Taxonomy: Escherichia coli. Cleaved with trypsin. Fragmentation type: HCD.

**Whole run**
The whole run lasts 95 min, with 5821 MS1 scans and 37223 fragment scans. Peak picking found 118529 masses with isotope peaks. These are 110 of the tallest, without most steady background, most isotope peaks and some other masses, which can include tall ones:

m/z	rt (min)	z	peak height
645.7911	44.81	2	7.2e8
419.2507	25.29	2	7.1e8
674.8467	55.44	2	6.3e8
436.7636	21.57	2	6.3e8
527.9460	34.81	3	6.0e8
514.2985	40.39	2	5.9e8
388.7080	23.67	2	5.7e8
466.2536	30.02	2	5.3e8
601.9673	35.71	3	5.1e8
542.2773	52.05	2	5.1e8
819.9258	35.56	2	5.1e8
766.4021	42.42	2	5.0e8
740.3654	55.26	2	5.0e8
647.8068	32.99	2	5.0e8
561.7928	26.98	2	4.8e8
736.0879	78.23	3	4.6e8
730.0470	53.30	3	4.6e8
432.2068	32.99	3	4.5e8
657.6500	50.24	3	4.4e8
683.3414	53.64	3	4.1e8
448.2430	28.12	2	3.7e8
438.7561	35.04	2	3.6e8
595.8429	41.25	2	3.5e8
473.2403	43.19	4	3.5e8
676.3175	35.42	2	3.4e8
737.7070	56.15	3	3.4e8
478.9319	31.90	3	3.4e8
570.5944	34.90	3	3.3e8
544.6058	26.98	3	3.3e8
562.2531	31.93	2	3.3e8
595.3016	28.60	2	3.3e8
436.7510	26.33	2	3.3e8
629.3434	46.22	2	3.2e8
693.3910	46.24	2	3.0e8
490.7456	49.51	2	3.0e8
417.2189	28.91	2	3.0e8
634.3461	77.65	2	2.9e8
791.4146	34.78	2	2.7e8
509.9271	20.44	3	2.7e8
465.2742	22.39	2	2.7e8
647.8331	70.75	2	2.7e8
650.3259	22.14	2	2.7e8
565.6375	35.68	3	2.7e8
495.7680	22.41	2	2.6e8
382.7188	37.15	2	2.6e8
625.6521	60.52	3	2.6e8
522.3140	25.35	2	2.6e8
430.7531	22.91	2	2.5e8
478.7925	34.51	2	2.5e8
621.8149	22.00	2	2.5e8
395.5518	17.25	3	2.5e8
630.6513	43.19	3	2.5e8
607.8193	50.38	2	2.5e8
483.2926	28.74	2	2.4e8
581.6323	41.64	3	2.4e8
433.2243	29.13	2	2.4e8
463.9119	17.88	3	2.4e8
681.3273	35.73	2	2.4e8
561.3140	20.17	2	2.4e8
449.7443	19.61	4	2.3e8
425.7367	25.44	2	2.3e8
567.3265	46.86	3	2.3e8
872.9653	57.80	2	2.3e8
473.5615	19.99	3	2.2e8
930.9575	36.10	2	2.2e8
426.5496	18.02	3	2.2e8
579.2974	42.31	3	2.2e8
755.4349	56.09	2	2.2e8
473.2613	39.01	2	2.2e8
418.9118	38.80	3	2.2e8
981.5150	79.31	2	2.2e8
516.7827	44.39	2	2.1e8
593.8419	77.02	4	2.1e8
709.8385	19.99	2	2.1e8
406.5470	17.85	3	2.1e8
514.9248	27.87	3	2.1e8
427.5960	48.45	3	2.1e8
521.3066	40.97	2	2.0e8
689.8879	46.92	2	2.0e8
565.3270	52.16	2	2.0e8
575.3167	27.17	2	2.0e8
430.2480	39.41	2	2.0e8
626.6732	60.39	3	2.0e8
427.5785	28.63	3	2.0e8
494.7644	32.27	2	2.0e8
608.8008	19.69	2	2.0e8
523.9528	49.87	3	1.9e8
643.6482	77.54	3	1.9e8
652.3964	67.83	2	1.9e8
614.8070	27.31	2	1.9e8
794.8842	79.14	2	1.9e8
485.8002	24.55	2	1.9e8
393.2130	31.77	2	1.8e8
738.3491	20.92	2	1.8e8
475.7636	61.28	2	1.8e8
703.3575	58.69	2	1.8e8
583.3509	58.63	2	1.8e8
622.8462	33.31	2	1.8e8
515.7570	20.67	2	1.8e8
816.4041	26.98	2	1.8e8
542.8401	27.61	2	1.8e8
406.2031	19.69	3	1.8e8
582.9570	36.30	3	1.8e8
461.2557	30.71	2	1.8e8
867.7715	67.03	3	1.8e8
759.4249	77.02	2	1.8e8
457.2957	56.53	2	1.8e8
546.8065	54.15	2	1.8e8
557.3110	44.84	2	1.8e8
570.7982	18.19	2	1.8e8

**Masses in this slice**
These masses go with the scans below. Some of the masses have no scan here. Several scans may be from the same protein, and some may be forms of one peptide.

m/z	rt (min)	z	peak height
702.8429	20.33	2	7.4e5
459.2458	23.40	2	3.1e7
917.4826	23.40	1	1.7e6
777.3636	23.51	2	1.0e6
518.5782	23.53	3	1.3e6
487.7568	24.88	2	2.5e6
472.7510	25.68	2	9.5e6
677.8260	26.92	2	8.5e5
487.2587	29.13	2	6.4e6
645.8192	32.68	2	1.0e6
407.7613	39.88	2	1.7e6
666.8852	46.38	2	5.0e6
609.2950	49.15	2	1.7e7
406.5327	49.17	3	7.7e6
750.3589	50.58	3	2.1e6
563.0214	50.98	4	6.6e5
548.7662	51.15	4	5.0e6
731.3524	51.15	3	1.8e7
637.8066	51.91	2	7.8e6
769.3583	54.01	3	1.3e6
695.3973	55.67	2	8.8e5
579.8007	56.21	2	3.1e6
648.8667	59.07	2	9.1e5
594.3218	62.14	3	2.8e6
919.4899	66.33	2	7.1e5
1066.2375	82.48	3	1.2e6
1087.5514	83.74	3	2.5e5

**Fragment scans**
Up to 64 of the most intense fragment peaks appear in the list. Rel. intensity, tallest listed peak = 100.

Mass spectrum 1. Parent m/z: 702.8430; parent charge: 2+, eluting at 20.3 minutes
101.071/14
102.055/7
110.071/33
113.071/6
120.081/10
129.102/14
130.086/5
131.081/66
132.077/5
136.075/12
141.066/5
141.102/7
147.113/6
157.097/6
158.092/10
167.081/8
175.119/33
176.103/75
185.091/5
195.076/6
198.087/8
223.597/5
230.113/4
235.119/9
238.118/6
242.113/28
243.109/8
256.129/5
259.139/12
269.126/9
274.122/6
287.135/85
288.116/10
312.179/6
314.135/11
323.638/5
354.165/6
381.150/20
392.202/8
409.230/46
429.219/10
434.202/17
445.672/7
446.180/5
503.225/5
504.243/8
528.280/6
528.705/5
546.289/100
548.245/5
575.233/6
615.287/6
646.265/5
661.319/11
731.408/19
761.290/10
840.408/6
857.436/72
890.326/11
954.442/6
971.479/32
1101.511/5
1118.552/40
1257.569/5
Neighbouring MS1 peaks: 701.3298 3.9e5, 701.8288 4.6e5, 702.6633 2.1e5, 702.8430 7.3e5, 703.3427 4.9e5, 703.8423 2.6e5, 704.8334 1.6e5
Top hit: [+57.0215]-TQFNPVDHPHR (likely)
Source protein: Galactose-1-phosphate uridylyltransferase (galT, P09148), if the peptide is right
What each peak is:
ion	m/z
y4	546.289
b2	287.135
y7	857.436
a1	131.081
y3	409.230
y9	1118.552
y1	175.119
imm H	110.071
y8	971.479
b3	434.202
imm Q	101.071
a2	259.139
y5	661.319
imm F	120.081
y1-17	158.092
y7^2	429.219
int(HP)	235.119
b2-18	269.126
y3-17	392.202
y7-17	840.408
y10-17^2	615.287
y2	312.179
y4-18	528.280
y9-17	1101.511
b4	548.245

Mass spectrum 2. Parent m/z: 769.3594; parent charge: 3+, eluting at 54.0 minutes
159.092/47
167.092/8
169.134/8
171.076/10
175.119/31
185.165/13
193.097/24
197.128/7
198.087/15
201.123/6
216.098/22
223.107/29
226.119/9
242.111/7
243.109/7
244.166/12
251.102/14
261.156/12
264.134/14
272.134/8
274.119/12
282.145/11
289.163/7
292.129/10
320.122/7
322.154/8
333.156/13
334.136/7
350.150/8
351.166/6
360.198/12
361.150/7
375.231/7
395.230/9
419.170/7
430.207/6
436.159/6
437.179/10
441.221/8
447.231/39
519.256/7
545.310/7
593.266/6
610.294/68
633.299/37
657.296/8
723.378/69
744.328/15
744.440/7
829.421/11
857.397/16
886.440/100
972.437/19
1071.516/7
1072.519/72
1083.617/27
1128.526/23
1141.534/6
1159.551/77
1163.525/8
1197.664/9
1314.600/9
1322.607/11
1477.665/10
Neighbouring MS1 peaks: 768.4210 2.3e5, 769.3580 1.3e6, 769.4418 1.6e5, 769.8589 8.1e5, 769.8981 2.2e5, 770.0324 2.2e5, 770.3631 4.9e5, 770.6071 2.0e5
Top hit: K[+114.0317]FENPVYWGVDLSSEHER (very likely)
Source protein: Asparagine--tRNA ligase (asnS, P58694)
What each peak is:
ion	m/z
imm W	159.092
b4	633.299
y1	175.119
y10	1128.526
y8	972.437
y7	857.397
y6	744.328
b6	829.421
y12	1477.665
y11	1314.600
y3	441.221
y5	657.296
y9	1071.516

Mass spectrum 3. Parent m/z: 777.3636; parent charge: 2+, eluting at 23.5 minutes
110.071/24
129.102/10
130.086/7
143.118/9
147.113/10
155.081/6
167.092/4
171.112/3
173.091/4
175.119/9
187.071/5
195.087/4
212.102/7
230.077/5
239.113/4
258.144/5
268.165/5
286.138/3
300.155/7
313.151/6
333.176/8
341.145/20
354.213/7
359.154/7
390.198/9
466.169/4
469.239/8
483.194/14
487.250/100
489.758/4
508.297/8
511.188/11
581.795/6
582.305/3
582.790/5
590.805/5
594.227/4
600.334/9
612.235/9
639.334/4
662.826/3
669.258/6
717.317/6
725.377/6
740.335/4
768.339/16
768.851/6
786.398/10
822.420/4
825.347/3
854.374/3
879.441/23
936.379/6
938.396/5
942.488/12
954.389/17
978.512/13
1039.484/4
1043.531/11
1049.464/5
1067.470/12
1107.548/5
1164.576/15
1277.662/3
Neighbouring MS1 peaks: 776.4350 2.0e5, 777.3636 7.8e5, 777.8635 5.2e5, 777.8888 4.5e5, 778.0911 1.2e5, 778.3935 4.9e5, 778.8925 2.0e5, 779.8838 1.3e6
Top hit: DNSGHTGVGEIPGGEK (near certain)
Source protein: Glucarate dehydratase (gudD, P0AES3)
What each peak is:
ion	m/z
y5	487.250
imm H	110.071
int(PGGE)	341.145
b10	954.389
a5	483.194
b11	1067.470
y10	942.488
b5	511.188
y11	1043.531
y1-18	129.102
y1	147.113
y8	786.398
y6	600.334
b6	612.235
y4	390.198
y5-18	469.239
y3	333.176
int(PGG)	212.102
y1-17	130.086
int(GEI)	300.155
b7	669.258
precursor-17^2	768.851
int(PG)	155.081
b10-18	936.379
y12-18^2	581.795
int(IPG)	268.165
y12^2	590.805
b2	230.077
y2-18	258.144
int(GE)	187.071
b11-18	1049.464
int(GH)	195.087
int(HT)	239.113
a11	1039.484
b6-18	594.227
int(GH-28)	167.092
b9	825.347
y14^2	662.826
int(VGE)	286.138

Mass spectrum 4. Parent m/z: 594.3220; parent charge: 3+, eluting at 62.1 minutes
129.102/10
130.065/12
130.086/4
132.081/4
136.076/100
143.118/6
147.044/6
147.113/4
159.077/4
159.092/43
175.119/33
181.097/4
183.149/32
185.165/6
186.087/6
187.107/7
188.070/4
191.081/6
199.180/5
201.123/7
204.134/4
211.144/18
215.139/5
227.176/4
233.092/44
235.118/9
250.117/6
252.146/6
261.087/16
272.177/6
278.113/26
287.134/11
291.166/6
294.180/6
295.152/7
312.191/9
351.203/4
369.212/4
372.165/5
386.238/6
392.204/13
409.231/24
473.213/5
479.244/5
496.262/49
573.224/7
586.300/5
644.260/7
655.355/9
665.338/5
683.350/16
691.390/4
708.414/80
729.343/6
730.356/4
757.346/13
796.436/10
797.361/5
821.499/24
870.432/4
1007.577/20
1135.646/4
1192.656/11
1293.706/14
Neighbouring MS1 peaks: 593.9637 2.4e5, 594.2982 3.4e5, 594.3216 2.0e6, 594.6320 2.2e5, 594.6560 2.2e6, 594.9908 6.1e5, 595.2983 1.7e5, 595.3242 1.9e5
Top hit: YNPLTGQWILVSPHR (near certain)
Source protein: Galactose-1-phosphate uridylyltransferase (galT, P09148)
What each peak is:
ion	m/z
imm Y	136.076
y6	708.414
y4	496.262
imm W	159.092
y1	175.119
int(PL-28)	183.149
b2	278.113
y7	821.499
y3	409.231
y8	1007.577
int(PL)	211.144
b2-17	261.087
int(PLTGQW)	683.350
y11	1293.706
y3-17	392.204
b7-17	757.346
y10	1192.656
int(TGQ)	287.134
int(PLT)	312.191
int(PH)	235.118
y2-17	295.152
int(VS)	187.107
a2	250.117
int(PLT-18)	294.180
int(GQ)	186.087
int(TGQW)	473.213
int(GQW)	372.165
int(LT)	215.139
int(IL-28)	199.180
y9	1135.646
int(PLTG)	369.212
int(IL)	227.176
y6-17	691.390
int(TG)	159.077

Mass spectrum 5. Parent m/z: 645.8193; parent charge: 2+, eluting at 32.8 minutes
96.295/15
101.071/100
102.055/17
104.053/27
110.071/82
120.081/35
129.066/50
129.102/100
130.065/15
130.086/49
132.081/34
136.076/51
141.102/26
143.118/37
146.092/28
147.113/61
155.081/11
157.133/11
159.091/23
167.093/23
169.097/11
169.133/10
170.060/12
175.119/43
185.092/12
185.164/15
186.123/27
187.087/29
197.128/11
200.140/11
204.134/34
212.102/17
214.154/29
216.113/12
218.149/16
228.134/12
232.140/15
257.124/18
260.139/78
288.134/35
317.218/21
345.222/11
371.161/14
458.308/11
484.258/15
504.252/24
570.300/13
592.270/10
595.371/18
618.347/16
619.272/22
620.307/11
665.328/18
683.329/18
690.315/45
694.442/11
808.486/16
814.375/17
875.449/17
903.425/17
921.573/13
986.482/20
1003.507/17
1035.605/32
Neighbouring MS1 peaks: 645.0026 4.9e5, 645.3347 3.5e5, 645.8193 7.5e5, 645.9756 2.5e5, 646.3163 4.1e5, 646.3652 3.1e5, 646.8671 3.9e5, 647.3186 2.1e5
Top hit: TWQEQTAELGK (near certain)
Source protein: Galactose-1-phosphate uridylyltransferase (galT, P09148)
What each peak is:
ion	m/z
y1-18	129.102
imm Q	101.071
a2	260.139
y1	147.113
y1-17	130.086
b2	288.134
y2	204.134
y2-18	186.123
imm W	159.091
y3	317.218
y9-17	986.482
y9	1003.507
imm E	102.055
y8	875.449
y6	618.347

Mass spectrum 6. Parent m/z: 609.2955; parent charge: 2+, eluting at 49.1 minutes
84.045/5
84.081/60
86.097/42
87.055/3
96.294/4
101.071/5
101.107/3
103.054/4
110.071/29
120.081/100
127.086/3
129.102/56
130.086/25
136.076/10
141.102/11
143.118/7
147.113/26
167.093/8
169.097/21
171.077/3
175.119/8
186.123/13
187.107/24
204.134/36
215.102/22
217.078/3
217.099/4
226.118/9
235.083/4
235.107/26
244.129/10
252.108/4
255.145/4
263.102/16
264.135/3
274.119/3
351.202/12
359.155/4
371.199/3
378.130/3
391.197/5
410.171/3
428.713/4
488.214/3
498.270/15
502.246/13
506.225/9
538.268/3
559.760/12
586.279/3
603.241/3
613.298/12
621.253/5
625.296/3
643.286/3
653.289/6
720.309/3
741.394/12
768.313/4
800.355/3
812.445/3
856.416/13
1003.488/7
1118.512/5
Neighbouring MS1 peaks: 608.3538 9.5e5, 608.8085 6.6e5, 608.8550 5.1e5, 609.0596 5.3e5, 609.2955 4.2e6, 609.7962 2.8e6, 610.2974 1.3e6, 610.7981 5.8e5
Top hit: VDFDKDFFGK (near certain)
Source protein: Asparagine--tRNA ligase (asnS, P58694)
What each peak is:
ion	m/z
imm F	120.081
imm K-17	84.081
y1-18	129.102
y2	204.134
int(DF-28)	235.107
y1	147.113
y1-17	130.086
a2	187.107
b2	215.102
int(DF)	263.102
y4	498.270
y8^2	502.246
y7	856.416
y2-18	186.123
y6	741.394
y5	613.298
y9^2	559.760
y3	351.202
int(DK)	244.129
int(DFDK)	506.225
y8	1003.488
y9	1118.512
int(FDK)	391.197
y7^2	428.713
int(DKD)	359.155
int(DFD)	378.130
imm K	101.107
int(DFF)	410.171
int(KDFF)	538.268
y6^2	371.199

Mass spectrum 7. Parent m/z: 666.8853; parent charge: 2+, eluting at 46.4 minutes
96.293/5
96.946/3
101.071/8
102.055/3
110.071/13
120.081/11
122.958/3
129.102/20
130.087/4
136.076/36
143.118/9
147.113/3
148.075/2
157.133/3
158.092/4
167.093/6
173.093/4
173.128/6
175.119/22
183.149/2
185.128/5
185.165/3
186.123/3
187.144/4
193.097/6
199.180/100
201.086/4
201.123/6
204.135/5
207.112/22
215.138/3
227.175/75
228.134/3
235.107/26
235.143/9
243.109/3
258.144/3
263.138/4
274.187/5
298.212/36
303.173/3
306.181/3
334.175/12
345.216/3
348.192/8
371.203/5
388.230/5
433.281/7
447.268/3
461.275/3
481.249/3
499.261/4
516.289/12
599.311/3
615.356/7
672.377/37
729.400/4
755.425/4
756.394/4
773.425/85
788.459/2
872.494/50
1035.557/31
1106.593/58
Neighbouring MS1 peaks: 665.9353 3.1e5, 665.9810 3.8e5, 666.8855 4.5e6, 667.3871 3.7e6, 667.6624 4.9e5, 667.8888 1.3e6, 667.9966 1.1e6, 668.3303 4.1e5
Top hit: LIAYVTGVQNVR (near certain)
Source protein: Asparagine--tRNA ligase (asnS, P58694)
What each peak is:
ion	m/z
a2	199.180
y7	773.425
b2	227.175
y10	1106.593
y8	872.494
y6	672.377
imm Y	136.076
b3	298.212
y9	1035.557
int(AY)	235.107
y1	175.119
int(AY-28)	207.112
int(AYV)	334.175
y4	516.289
int(YV-28)	235.143
int(IAY)	348.192
imm Q	101.071
y5	615.356
a4	433.281
int(VT)	201.123
int(VT-28)	173.128
y2	274.187
y3	388.230
int(IA)	185.128
y3-17	371.203
y1-17	158.092
y4-17	499.261
y7-17	756.394
int(YV)	263.138
int(IA-28)	157.133
int(QN)	243.109
int(VTG)	258.144
int(VQ)	228.134
b4	461.275

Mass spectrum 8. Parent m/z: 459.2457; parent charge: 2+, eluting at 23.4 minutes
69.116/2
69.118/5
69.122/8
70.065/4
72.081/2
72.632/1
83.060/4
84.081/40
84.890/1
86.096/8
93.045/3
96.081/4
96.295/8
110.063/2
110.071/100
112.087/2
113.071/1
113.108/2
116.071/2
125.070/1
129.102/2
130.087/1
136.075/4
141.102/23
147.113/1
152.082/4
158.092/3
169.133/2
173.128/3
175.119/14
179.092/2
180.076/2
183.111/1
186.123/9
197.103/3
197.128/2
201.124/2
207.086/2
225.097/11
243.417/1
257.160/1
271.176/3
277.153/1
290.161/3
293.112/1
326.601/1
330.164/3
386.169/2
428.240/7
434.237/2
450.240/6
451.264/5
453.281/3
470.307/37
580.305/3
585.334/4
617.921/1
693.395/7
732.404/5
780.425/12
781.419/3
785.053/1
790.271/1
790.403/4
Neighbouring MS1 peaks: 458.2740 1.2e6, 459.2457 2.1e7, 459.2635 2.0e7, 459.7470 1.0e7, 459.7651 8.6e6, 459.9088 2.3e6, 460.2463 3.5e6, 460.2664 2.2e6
Top hit: HSIEYLR (near certain)
Source protein: Asparagine--tRNA ligase (asnS, P58694)
What each peak is:
ion	m/z
imm H	110.071
y1	175.119
y6	780.425
b2	225.097
imm L/I	86.096
y5	693.395
precursor-18^2	450.240
y3	451.264
imm Y	136.075
a2	197.103
y2-17	271.176
y4	580.305
int(SIE)	330.164
y1-17	158.092
int(SI-28)	173.128
y3-17	434.237
imm R-17	112.087
b2-18	207.086
int(SI)	201.124
int(EY)	293.112
int(YL)	277.153
int(SI-18)	183.111

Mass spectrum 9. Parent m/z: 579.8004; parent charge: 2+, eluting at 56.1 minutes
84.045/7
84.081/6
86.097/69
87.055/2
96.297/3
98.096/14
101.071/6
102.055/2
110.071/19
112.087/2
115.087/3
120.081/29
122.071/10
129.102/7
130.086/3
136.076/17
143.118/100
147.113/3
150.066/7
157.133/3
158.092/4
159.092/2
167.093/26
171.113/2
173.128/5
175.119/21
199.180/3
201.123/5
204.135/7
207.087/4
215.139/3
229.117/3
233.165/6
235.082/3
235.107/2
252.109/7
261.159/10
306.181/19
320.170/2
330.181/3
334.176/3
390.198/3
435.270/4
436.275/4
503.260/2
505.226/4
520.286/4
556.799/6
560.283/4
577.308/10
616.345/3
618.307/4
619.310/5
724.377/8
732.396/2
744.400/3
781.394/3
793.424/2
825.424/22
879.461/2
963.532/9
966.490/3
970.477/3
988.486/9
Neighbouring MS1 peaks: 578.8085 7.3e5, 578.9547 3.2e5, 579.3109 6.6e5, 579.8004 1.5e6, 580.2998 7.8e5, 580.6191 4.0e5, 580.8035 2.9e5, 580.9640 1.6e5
Top hit: [+57.0215]-IYTFGPTFR (very likely)
Source protein: Asparagine--tRNA ligase (asnS, P58694)
What each peak is:
ion	m/z
a1	143.118
imm L/I	86.097
imm F	120.081
y7	825.424
y1	175.119
a2	306.181
imm Y	136.076
y5	577.308
y8	988.486
y6	724.377
y1-17	158.092
y5-17	560.283
y4	520.286
y8-18	970.477
b2	334.176
imm R-17	112.087
b1	171.113
y4-17	503.260

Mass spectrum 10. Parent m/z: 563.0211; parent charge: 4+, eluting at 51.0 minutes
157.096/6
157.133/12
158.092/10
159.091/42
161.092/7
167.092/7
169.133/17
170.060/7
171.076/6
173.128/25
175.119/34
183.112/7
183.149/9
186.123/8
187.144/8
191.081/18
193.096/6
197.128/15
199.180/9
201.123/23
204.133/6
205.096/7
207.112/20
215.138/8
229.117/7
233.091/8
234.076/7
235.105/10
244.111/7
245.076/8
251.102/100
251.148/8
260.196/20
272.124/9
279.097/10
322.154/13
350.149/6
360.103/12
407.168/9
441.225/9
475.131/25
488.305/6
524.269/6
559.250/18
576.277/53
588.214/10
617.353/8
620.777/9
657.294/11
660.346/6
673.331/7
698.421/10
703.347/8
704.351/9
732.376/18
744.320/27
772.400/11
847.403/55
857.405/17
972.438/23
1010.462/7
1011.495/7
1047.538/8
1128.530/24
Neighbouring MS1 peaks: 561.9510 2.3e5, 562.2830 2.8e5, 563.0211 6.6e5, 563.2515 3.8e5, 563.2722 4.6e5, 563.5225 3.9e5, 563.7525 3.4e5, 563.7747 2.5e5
Compared with scan 2, the neutral mass is about 57.00 Da lighter. Shared peaks include scan 2's y1, y3, y5, y6, y7, y8 and y10.
Top hit: [+57.0215]-KFENPVYWGVDLSSEHER (very likely); K[+57.0215]FENPVYWGVDLSSEHER (long shot)
Source protein: Asparagine--tRNA ligase (asnS, P58694)
What each peak is (top candidate):
ion	m/z
b4	576.277
imm W	159.091
y1	175.119
y6	744.320
y10	1128.530
y8	972.438
b4-17	559.250
y7	857.405
b6	772.400
y5	657.294
y1-17	158.092
int(GVD)	272.124
int(YWG)	407.168
y3	441.225
b1	186.123
b5	673.331

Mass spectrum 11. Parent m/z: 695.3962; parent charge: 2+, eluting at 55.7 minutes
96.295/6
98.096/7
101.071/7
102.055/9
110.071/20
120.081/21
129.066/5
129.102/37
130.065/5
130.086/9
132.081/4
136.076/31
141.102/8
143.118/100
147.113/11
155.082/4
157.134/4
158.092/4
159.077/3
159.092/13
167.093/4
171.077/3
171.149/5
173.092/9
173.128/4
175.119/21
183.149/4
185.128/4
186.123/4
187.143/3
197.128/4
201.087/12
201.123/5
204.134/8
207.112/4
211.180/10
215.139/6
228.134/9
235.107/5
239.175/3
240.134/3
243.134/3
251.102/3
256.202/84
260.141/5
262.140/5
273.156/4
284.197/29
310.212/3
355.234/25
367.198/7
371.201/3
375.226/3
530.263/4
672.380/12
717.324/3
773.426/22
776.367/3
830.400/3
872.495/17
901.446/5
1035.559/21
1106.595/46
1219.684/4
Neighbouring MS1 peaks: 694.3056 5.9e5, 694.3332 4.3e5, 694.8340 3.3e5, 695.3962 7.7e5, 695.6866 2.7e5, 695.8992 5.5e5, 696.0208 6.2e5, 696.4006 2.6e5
Compared with scan 7, the neutral mass is about 57.02 Da heavier. Recurring here: that scan's y1, y6, y7, y8, y9 and y10. Shifted by that mass: that scan's b2 to 284.197, b3 to 355.234.
Top hit: [+57.0215]-LIAYVTGVQNVR (very likely)
Source protein: Asparagine--tRNA ligase (asnS, P58694)
What each peak is:
ion	m/z
a1	143.118
a2	256.202
y10	1106.595
imm Y	136.076
b2	284.197
b3	355.234
y7	773.426
y9	1035.559
y1	175.119
y8	872.495
y6	672.380
int(VQ)	228.134
imm Q	101.071
int(VT)	201.123
int(AY)	235.107
y1-17	158.092
int(IA)	185.128
y11	1219.684
int(IA-28)	157.134
int(VT-28)	173.128
int(AY-28)	207.112
int(TG)	159.077
y3-17	371.201

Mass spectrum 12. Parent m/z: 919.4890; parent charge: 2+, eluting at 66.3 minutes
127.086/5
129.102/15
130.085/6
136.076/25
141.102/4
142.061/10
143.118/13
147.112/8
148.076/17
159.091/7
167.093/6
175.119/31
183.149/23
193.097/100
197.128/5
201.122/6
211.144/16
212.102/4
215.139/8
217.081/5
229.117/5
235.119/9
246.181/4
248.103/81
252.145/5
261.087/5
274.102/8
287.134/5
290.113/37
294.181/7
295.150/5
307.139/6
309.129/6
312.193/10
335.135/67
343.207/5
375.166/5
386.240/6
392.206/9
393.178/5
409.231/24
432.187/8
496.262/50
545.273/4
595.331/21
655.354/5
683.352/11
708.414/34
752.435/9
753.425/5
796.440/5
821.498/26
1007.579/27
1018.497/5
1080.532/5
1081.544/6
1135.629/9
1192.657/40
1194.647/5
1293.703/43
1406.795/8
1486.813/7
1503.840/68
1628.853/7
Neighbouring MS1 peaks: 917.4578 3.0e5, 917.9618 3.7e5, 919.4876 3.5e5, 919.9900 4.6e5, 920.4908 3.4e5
Relative to scan 4, this peptide measures about 57.02 Da heavier. The peaks in common include that scan's y3, y4, y6, y7, y8, y9, y10 and y11. Shifted by that mass: scan 4's b2 to 335.135.
Top hit: [+57.0215]-YNPLTGQWILVSPHR (likely)
Source protein: Galactose-1-phosphate uridylyltransferase (galT, P09148), if the peptide is right
What each peak is:
ion	m/z
a1	193.097
y13	1503.840
b2	335.135
y4	496.262
y11	1293.703
y10	1192.657
y6	708.414
y1	175.119
y8	1007.579
y7	821.498
imm Y	136.076
y3	409.231
int(PL-28)	183.149
y5	595.331
int(PL)	211.144
int(PLTGQW)	683.352
int(PLT)	312.193
y3-17	392.206
y9	1135.629
int(PH)	235.119
y12	1406.795
b3	432.187
int(LT)	215.139
int(PLT-18)	294.181
imm W	159.091
y13-17	1486.813
a2	307.139
int(TGQ)	287.134
y2-17	295.150
int(LT-18)	197.128
int(NP)	212.102
b4	545.273

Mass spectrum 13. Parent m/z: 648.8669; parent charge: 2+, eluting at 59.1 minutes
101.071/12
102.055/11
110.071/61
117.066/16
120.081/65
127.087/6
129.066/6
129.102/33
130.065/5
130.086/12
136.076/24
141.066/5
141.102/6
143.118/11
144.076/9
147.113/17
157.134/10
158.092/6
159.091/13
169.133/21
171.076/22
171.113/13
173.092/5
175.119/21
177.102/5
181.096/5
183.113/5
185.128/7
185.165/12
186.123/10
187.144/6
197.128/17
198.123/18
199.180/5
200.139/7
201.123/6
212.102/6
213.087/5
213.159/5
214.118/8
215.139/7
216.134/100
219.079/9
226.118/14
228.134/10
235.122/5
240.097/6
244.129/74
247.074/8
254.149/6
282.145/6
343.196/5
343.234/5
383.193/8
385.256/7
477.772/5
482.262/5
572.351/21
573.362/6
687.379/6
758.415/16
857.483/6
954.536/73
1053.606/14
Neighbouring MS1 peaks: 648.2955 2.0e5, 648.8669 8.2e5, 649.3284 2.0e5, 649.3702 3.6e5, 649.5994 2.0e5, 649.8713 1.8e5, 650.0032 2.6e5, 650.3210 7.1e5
Top hit: [+57.0215]-SVVPVADVLQGR (likely)
Source protein: Asparagine--tRNA ligase (asnS, P58694), if the peptide is right
What each peak is:
ion	m/z
a2	216.134
b2	244.129
y9	954.536
y5	572.351
y1	175.119
a1	117.066
y7	758.415
b2-18	226.118
y10	1053.606
imm Q	101.071
int(PVAD)	383.193
y1-17	158.092
y8	857.483
y6	687.379
y9^2	477.772
b3	343.196
int(PVADV)	482.262

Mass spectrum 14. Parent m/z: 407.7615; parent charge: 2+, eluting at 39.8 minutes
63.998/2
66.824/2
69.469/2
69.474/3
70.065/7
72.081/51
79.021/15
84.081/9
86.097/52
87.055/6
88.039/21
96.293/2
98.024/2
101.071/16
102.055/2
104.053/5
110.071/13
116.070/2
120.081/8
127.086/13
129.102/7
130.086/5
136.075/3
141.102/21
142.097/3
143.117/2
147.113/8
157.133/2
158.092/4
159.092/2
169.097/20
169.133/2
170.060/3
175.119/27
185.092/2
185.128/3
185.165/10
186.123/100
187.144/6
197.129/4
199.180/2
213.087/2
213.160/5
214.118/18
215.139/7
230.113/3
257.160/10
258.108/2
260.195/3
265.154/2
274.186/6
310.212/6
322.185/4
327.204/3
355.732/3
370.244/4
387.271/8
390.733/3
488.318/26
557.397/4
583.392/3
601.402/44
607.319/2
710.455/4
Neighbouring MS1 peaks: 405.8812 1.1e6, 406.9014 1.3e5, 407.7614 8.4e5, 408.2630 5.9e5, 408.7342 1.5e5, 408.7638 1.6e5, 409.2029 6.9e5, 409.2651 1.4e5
Top hit: NVLTLVR (near certain)
Source protein: Glucarate dehydratase (gudD, P0AES3)
What each peak is:
ion	m/z
a2	186.123
imm L/I	86.097
imm V	72.081
y5	601.402
y1	175.119
y4	488.318
b2	214.118
y2-17	257.160
int(VL-28)	185.165
y3	387.271
int(LT)	215.139
a1	87.055
y2	274.186
int(LT-28)	187.144
int(VL)	213.160
y1-17	158.092
int(LT-18)	197.129
y3-17	370.244
b3	327.204
y5-18	583.392

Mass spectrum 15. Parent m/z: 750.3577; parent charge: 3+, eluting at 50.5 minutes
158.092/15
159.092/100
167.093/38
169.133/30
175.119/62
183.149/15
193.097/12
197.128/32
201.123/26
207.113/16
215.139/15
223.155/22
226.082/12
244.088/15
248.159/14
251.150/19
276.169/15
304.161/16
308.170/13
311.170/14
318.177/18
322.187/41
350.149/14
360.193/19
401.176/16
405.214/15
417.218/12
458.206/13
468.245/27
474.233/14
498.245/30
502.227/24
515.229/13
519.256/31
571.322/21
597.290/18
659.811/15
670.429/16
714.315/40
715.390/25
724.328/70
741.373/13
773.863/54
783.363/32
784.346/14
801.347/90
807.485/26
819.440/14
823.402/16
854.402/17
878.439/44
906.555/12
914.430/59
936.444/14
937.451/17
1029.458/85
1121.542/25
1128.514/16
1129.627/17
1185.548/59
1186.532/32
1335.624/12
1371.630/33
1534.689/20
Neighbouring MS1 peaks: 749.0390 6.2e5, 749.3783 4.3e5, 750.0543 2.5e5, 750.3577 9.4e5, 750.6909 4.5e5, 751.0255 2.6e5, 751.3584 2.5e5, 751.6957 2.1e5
Top hit: KFENPVYWGVDLSSEH[+57.0215]ER (very likely)
Source protein: Asparagine--tRNA ligase (asnS, P58694)
What each peak is:
ion	m/z
imm W	159.092
y6	801.347
y8	1029.458
y1	175.119
y10	1185.548
y7	914.430
b7	878.439
y5	714.315
y11	1371.630
int(PV)	197.128
b4	519.256
y3	498.245
int(PV-28)	169.133
int(LS)	201.123
b9	1121.542
b4-17	502.227
y12	1534.689
int(PVY)	360.193
y2	304.161
y9	1128.514
y6^2	401.176
b3	405.214
b2	276.169
b11-17^2	659.811
y1-17	158.092
int(NPV)	311.170
int(NPVY)	474.233
int(YW)	350.149
y8^2	515.229
int(WGVD)	458.206
b11	1335.624

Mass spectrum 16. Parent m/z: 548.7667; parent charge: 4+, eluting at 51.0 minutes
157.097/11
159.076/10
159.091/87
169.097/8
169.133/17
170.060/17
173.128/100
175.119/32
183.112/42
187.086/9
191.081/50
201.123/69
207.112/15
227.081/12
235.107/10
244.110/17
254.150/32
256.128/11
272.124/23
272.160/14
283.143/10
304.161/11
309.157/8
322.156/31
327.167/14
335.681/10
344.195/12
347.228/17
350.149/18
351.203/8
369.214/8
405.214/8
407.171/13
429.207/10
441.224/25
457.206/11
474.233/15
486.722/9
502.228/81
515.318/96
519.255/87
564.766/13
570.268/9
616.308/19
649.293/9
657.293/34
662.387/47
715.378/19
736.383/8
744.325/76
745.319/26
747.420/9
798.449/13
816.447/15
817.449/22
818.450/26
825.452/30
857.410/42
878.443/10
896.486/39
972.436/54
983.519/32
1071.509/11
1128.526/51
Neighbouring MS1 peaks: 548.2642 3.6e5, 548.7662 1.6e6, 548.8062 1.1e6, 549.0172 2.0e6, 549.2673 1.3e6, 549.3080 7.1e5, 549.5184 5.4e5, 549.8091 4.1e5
Relative to scan 15, this peptide measures about 57.01 Da lighter. Shared peaks include scan 15's b3, b4, b7, y1 and y2. Shifted by that mass: scan 15's y3 to 441.224, y5 to 657.293, y6 to 744.325, y7 to 857.410, y8 to 972.436.
Top hit: KFENPVYWGVDLSSEHER (near certain)
Source protein: Asparagine--tRNA ligase (asnS, P58694)
What each peak is:
ion	m/z
int(LS-28)	173.128
b4	519.255
imm W	159.091
b4-17	502.228
y6	744.325
int(LS)	201.123
y8	972.436
y10	1128.526
y7	857.410
int(LS-18)	183.112
y5	657.293
y1	175.119
int(YW-28)	322.156
y3	441.224
int(GVD)	272.124
b5	616.308
b6	715.378
int(YW)	350.149
int(WG)	244.110
int(NPVY)	474.233
int(YWG)	407.171
y10^2	564.766
int(GV)	157.097
y2	304.161
y9	1071.509
b7	878.443
y7^2	429.207
y11-17^2	649.293
y4	570.268
y8^2	486.722
b3	405.214

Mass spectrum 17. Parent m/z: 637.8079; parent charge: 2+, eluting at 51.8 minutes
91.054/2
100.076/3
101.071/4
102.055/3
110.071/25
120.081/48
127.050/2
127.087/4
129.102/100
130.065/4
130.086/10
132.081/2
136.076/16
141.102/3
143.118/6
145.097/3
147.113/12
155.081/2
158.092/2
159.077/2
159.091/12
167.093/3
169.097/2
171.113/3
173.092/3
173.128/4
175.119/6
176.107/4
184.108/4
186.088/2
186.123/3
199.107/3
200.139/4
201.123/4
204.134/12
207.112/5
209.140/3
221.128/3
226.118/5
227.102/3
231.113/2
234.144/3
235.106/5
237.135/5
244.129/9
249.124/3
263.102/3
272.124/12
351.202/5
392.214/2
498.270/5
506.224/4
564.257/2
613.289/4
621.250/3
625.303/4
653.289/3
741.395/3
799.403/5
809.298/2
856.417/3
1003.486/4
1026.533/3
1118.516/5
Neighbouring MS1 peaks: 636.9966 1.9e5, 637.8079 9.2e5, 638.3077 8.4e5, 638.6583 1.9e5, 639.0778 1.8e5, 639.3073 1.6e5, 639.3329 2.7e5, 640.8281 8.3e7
Against scan 6, this peptide measures about 57.02 Da heavier. Shared peaks include that scan's y1, y2, y3, y4, y6, y7, y8 and y9. Shifted by that mass: that scan's b2 to 272.124.
Top hit: [+57.0215]-VDFDKDFFGK (very likely)
Source protein: Asparagine--tRNA ligase (asnS, P58694)
What each peak is:
ion	m/z
a1	129.102
imm F	120.081
b2	272.124
y2	204.134
y1	147.113
y1-17	130.086
a2	244.129
y4	498.270
y3	351.202
int(DF-28)	235.106
y9	1118.516
y8	1003.486
int(DFDK)	506.224
y6	741.395
y2-18	186.123
y7	856.417
int(DF)	263.102

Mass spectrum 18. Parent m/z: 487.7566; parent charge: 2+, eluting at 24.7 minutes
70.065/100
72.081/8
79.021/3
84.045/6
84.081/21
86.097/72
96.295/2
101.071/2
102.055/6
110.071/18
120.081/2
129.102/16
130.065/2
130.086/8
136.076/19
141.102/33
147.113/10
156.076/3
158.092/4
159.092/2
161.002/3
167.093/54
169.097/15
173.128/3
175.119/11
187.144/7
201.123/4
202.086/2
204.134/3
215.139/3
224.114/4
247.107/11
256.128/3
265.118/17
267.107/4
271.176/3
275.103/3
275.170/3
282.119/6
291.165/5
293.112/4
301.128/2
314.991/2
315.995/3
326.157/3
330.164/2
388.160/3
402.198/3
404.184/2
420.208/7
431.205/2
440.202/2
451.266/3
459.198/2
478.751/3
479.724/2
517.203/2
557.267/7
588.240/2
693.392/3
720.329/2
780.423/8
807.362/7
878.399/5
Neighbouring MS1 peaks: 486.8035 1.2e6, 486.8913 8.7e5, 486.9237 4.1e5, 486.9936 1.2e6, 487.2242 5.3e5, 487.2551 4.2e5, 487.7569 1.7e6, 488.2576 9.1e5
Top hit: no reliable match

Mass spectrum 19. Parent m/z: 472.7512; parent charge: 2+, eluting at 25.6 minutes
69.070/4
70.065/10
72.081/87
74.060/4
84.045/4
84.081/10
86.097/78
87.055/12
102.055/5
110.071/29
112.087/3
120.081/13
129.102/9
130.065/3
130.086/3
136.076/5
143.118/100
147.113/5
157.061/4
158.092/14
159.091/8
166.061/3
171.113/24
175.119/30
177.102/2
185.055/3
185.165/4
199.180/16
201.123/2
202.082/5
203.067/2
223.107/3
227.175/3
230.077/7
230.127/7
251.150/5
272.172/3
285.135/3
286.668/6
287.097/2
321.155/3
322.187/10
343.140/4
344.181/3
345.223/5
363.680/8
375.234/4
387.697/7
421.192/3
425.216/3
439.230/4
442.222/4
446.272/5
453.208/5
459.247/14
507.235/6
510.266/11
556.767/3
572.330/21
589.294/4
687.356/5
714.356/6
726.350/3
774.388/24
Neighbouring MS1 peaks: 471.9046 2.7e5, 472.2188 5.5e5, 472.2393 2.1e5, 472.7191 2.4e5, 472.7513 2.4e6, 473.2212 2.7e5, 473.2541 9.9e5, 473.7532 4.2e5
Top hit: AVSDIHFR (near certain)
Source protein: Galactose-1-phosphate uridylyltransferase (galT, P09148)
What each peak is:
ion	m/z
a2	143.118
imm V	72.081
imm L/I	86.097
y1	175.119
imm H	110.071
b2	171.113
y6	774.388
y4	572.330
y1-17	158.092
y3	459.247
imm F	120.081
y2	322.187
y6^2	387.697
y4^2	286.668
int(IH)	251.150
int(SDIH)	453.208
y5	687.356
y3-17	442.222
imm R-17	112.087
int(SD-18)	185.055
y5^2	344.181
int(HF)	285.135
int(SD)	203.067

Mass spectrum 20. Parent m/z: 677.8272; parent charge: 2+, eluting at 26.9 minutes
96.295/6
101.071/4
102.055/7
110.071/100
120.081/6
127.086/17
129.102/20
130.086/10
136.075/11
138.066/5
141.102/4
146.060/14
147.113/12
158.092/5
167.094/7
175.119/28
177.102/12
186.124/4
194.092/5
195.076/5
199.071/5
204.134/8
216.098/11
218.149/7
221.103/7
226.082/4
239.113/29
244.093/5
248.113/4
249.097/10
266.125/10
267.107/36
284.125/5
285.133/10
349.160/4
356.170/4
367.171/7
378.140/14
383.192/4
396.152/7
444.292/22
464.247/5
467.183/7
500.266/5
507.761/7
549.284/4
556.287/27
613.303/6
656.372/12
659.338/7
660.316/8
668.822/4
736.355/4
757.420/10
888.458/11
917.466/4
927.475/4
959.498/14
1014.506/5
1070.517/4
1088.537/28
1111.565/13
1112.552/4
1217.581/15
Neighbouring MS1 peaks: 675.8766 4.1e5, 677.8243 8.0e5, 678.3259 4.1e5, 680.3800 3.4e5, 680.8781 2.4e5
Top hit: HEEAMTPDAVVR (near certain)
Source protein: Glucarate dehydratase (gudD, P0AES3)
What each peak is:
ion	m/z
imm H	110.071
b2	267.107
a2	239.113
y10	1088.537
y1	175.119
y4	444.292
y11	1217.581
y9	959.498
b3-18	378.140
y6	656.372
y8	888.458
b2-18	249.097
y7	757.420
imm E	102.055
b4	467.183
b3	396.152
int(PDA)	284.125
y1-17	158.092
precursor-18^2	668.822
int(PDAV)	383.192

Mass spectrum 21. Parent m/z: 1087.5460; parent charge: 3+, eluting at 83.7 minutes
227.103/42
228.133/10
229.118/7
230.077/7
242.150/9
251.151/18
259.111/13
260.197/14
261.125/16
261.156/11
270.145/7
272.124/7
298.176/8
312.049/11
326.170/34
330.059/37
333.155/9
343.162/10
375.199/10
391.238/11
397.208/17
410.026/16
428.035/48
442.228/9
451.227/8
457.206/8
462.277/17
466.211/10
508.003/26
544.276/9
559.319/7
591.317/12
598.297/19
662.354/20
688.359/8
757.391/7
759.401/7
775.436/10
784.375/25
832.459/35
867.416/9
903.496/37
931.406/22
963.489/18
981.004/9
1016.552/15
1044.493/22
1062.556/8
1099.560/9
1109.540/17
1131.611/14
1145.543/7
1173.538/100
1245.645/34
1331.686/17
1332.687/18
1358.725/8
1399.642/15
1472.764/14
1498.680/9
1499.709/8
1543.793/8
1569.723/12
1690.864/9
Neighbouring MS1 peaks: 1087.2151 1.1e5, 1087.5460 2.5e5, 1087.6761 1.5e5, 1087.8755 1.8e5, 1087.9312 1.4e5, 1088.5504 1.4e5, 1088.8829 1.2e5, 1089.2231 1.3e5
Top hit: HLAEFWM[+15.9949]LEPEVAFANLNDIAGLAEAMLK picked at isotope +1 (near certain)
Source protein: Asparagine--tRNA ligase (asnS, P58694)
What each peak is:
ion	m/z
b9	1173.538
int(EP)	227.103
y9	903.496
y8	832.459
int(PEV)	326.170
y12	1245.645
b6	784.375
b7	931.406
b8	1044.493
y6	662.354
b5	598.297
b2	251.151
y4	462.277
int(PEVA)	397.208
b9-64	1109.540
y24^2	1331.686
int(M[+15.9949]L)	261.125
b11	1399.642
y11	1131.611
y14	1472.764
y2	260.197
b13	1569.723
y5	591.317
y3	391.238
int(LND)	343.162
int(NL)	228.133
y7	775.436
b7^2	466.211
int(FAN)	333.155
int(IAG)	242.150
y21-18^2	1099.560
int(PEVAF)	544.276
b7-64	867.416
b12	1498.680
y16	1690.864
b4	451.227
y13	1358.725
b7-18^2	457.206
y15	1543.793
int(ND)	230.077
a9	1145.543
int(EV)	229.118
int(AEA)	272.124

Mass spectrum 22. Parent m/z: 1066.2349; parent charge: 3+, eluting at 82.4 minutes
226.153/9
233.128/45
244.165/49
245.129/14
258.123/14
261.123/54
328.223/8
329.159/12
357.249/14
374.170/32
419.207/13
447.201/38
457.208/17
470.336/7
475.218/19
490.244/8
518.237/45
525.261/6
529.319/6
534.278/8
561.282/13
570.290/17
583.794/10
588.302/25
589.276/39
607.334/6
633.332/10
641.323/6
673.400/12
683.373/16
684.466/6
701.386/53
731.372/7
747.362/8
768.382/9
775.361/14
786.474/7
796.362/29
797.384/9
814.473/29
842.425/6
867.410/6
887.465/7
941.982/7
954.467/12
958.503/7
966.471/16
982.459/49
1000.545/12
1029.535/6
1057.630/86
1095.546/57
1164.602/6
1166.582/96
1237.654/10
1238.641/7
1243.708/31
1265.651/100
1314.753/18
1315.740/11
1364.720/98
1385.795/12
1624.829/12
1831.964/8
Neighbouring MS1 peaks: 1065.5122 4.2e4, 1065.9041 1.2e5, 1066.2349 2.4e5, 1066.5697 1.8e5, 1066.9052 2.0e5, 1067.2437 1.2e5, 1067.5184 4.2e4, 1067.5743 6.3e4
Top hit: TVVETEHWLAVVPYWAAWPFETLLLPK picked at isotope +1 (near certain)
Source protein: Galactose-1-phosphate uridylyltransferase (galT, P09148)
What each peak is:
ion	m/z
b11	1265.651
b12	1364.720
b10	1166.582
y9	1057.630
b9	1095.546
int(PY)	261.123
int(PFETLL)	701.386
b8	982.459
y2	244.165
int(PYWA)	518.237
int(PY-28)	233.128
int(PYWAA)	589.276
int(PYW)	447.201
int(PFE)	374.170
y10	1243.708
int(PFETL)	588.302
int(PFET)	475.218
y11	1314.753
y3	357.249
int(PYWAAW)	775.361
int(WA)	258.123
int(PF)	245.129
b14	1624.829
y12	1385.795
int(WAA)	329.159
a8	954.467
b10^2	583.794
a11	1237.654
b11^2	633.332
y2-18	226.153
y15	1831.964
int(TLL)	328.223
y4	470.336
y9^2	529.319
y6	684.466

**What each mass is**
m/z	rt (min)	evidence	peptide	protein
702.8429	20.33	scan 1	[+57.0215]-TQFNPVDHPHR (uncertain)	galT, if the peptide is right
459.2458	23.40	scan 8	HSIEYLR	asnS
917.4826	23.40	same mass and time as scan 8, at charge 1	HSIEYLR	asnS
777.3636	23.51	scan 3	DNSGHTGVGEIPGGEK	gudD
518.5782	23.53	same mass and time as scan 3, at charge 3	DNSGHTGVGEIPGGEK	gudD
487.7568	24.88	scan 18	unassigned	-
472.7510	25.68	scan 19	AVSDIHFR	galT
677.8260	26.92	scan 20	HEEAMTPDAVVR	gudD
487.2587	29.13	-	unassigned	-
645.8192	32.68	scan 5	TWQEQTAELGK	galT
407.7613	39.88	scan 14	NVLTLVR	gudD
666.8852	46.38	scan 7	LIAYVTGVQNVR	asnS
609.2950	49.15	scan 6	VDFDKDFFGK	asnS
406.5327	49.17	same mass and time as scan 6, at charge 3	VDFDKDFFGK	asnS
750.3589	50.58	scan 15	KFENPVYWGVDLSSEH[+57.0215]ER	asnS
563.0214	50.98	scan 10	[+57.0215]-KFENPVYWGVDLSSEHER (site uncertain)	asnS
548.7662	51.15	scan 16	KFENPVYWGVDLSSEHER	asnS
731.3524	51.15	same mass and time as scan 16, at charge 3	KFENPVYWGVDLSSEHER	asnS
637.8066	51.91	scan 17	[+57.0215]-VDFDKDFFGK	asnS
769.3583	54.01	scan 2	K[+114.0317]FENPVYWGVDLSSEHER	asnS
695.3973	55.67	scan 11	[+57.0215]-LIAYVTGVQNVR	asnS
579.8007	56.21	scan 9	[+57.0215]-IYTFGPTFR	asnS
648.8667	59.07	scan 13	[+57.0215]-SVVPVADVLQGR (uncertain)	asnS, if the peptide is right
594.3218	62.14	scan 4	YNPLTGQWILVSPHR	galT
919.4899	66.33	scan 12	[+57.0215]-YNPLTGQWILVSPHR (uncertain)	galT, if the peptide is right
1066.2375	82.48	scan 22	TVVETEHWLAVVPYWAAWPFETLLLPK picked at isotope +1	galT
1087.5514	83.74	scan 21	HLAEFWM[+15.9949]LEPEVAFANLNDIAGLAEAMLK picked at isotope +1	asnS

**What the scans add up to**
- Scans 2, 6, 7, 8, 9, 10, 11, 15, 16, 17 and 21: 6 peptides of Asparagine--tRNA ligase (asnS, P58694). These scans cover residues 116-122, 195-204, 226-234, 243-271, 326-343 and 441-452 of its 466 residues. Scan 13 may belong here too.
- Scans 3, 14 and 20: 3 peptides of Glucarate dehydratase (gudD, P0AES3). These scans cover residues 45-60, 82-88 and 179-190 of its 446 residues.
- Scans 4, 5, 19 and 22: 4 peptides of Galactose-1-phosphate uridylyltransferase (galT, P09148). These scans cover residues 14-28, 133-143, 212-238 and 337-344 of its 348 residues. Scans 1 and 12 may belong here too.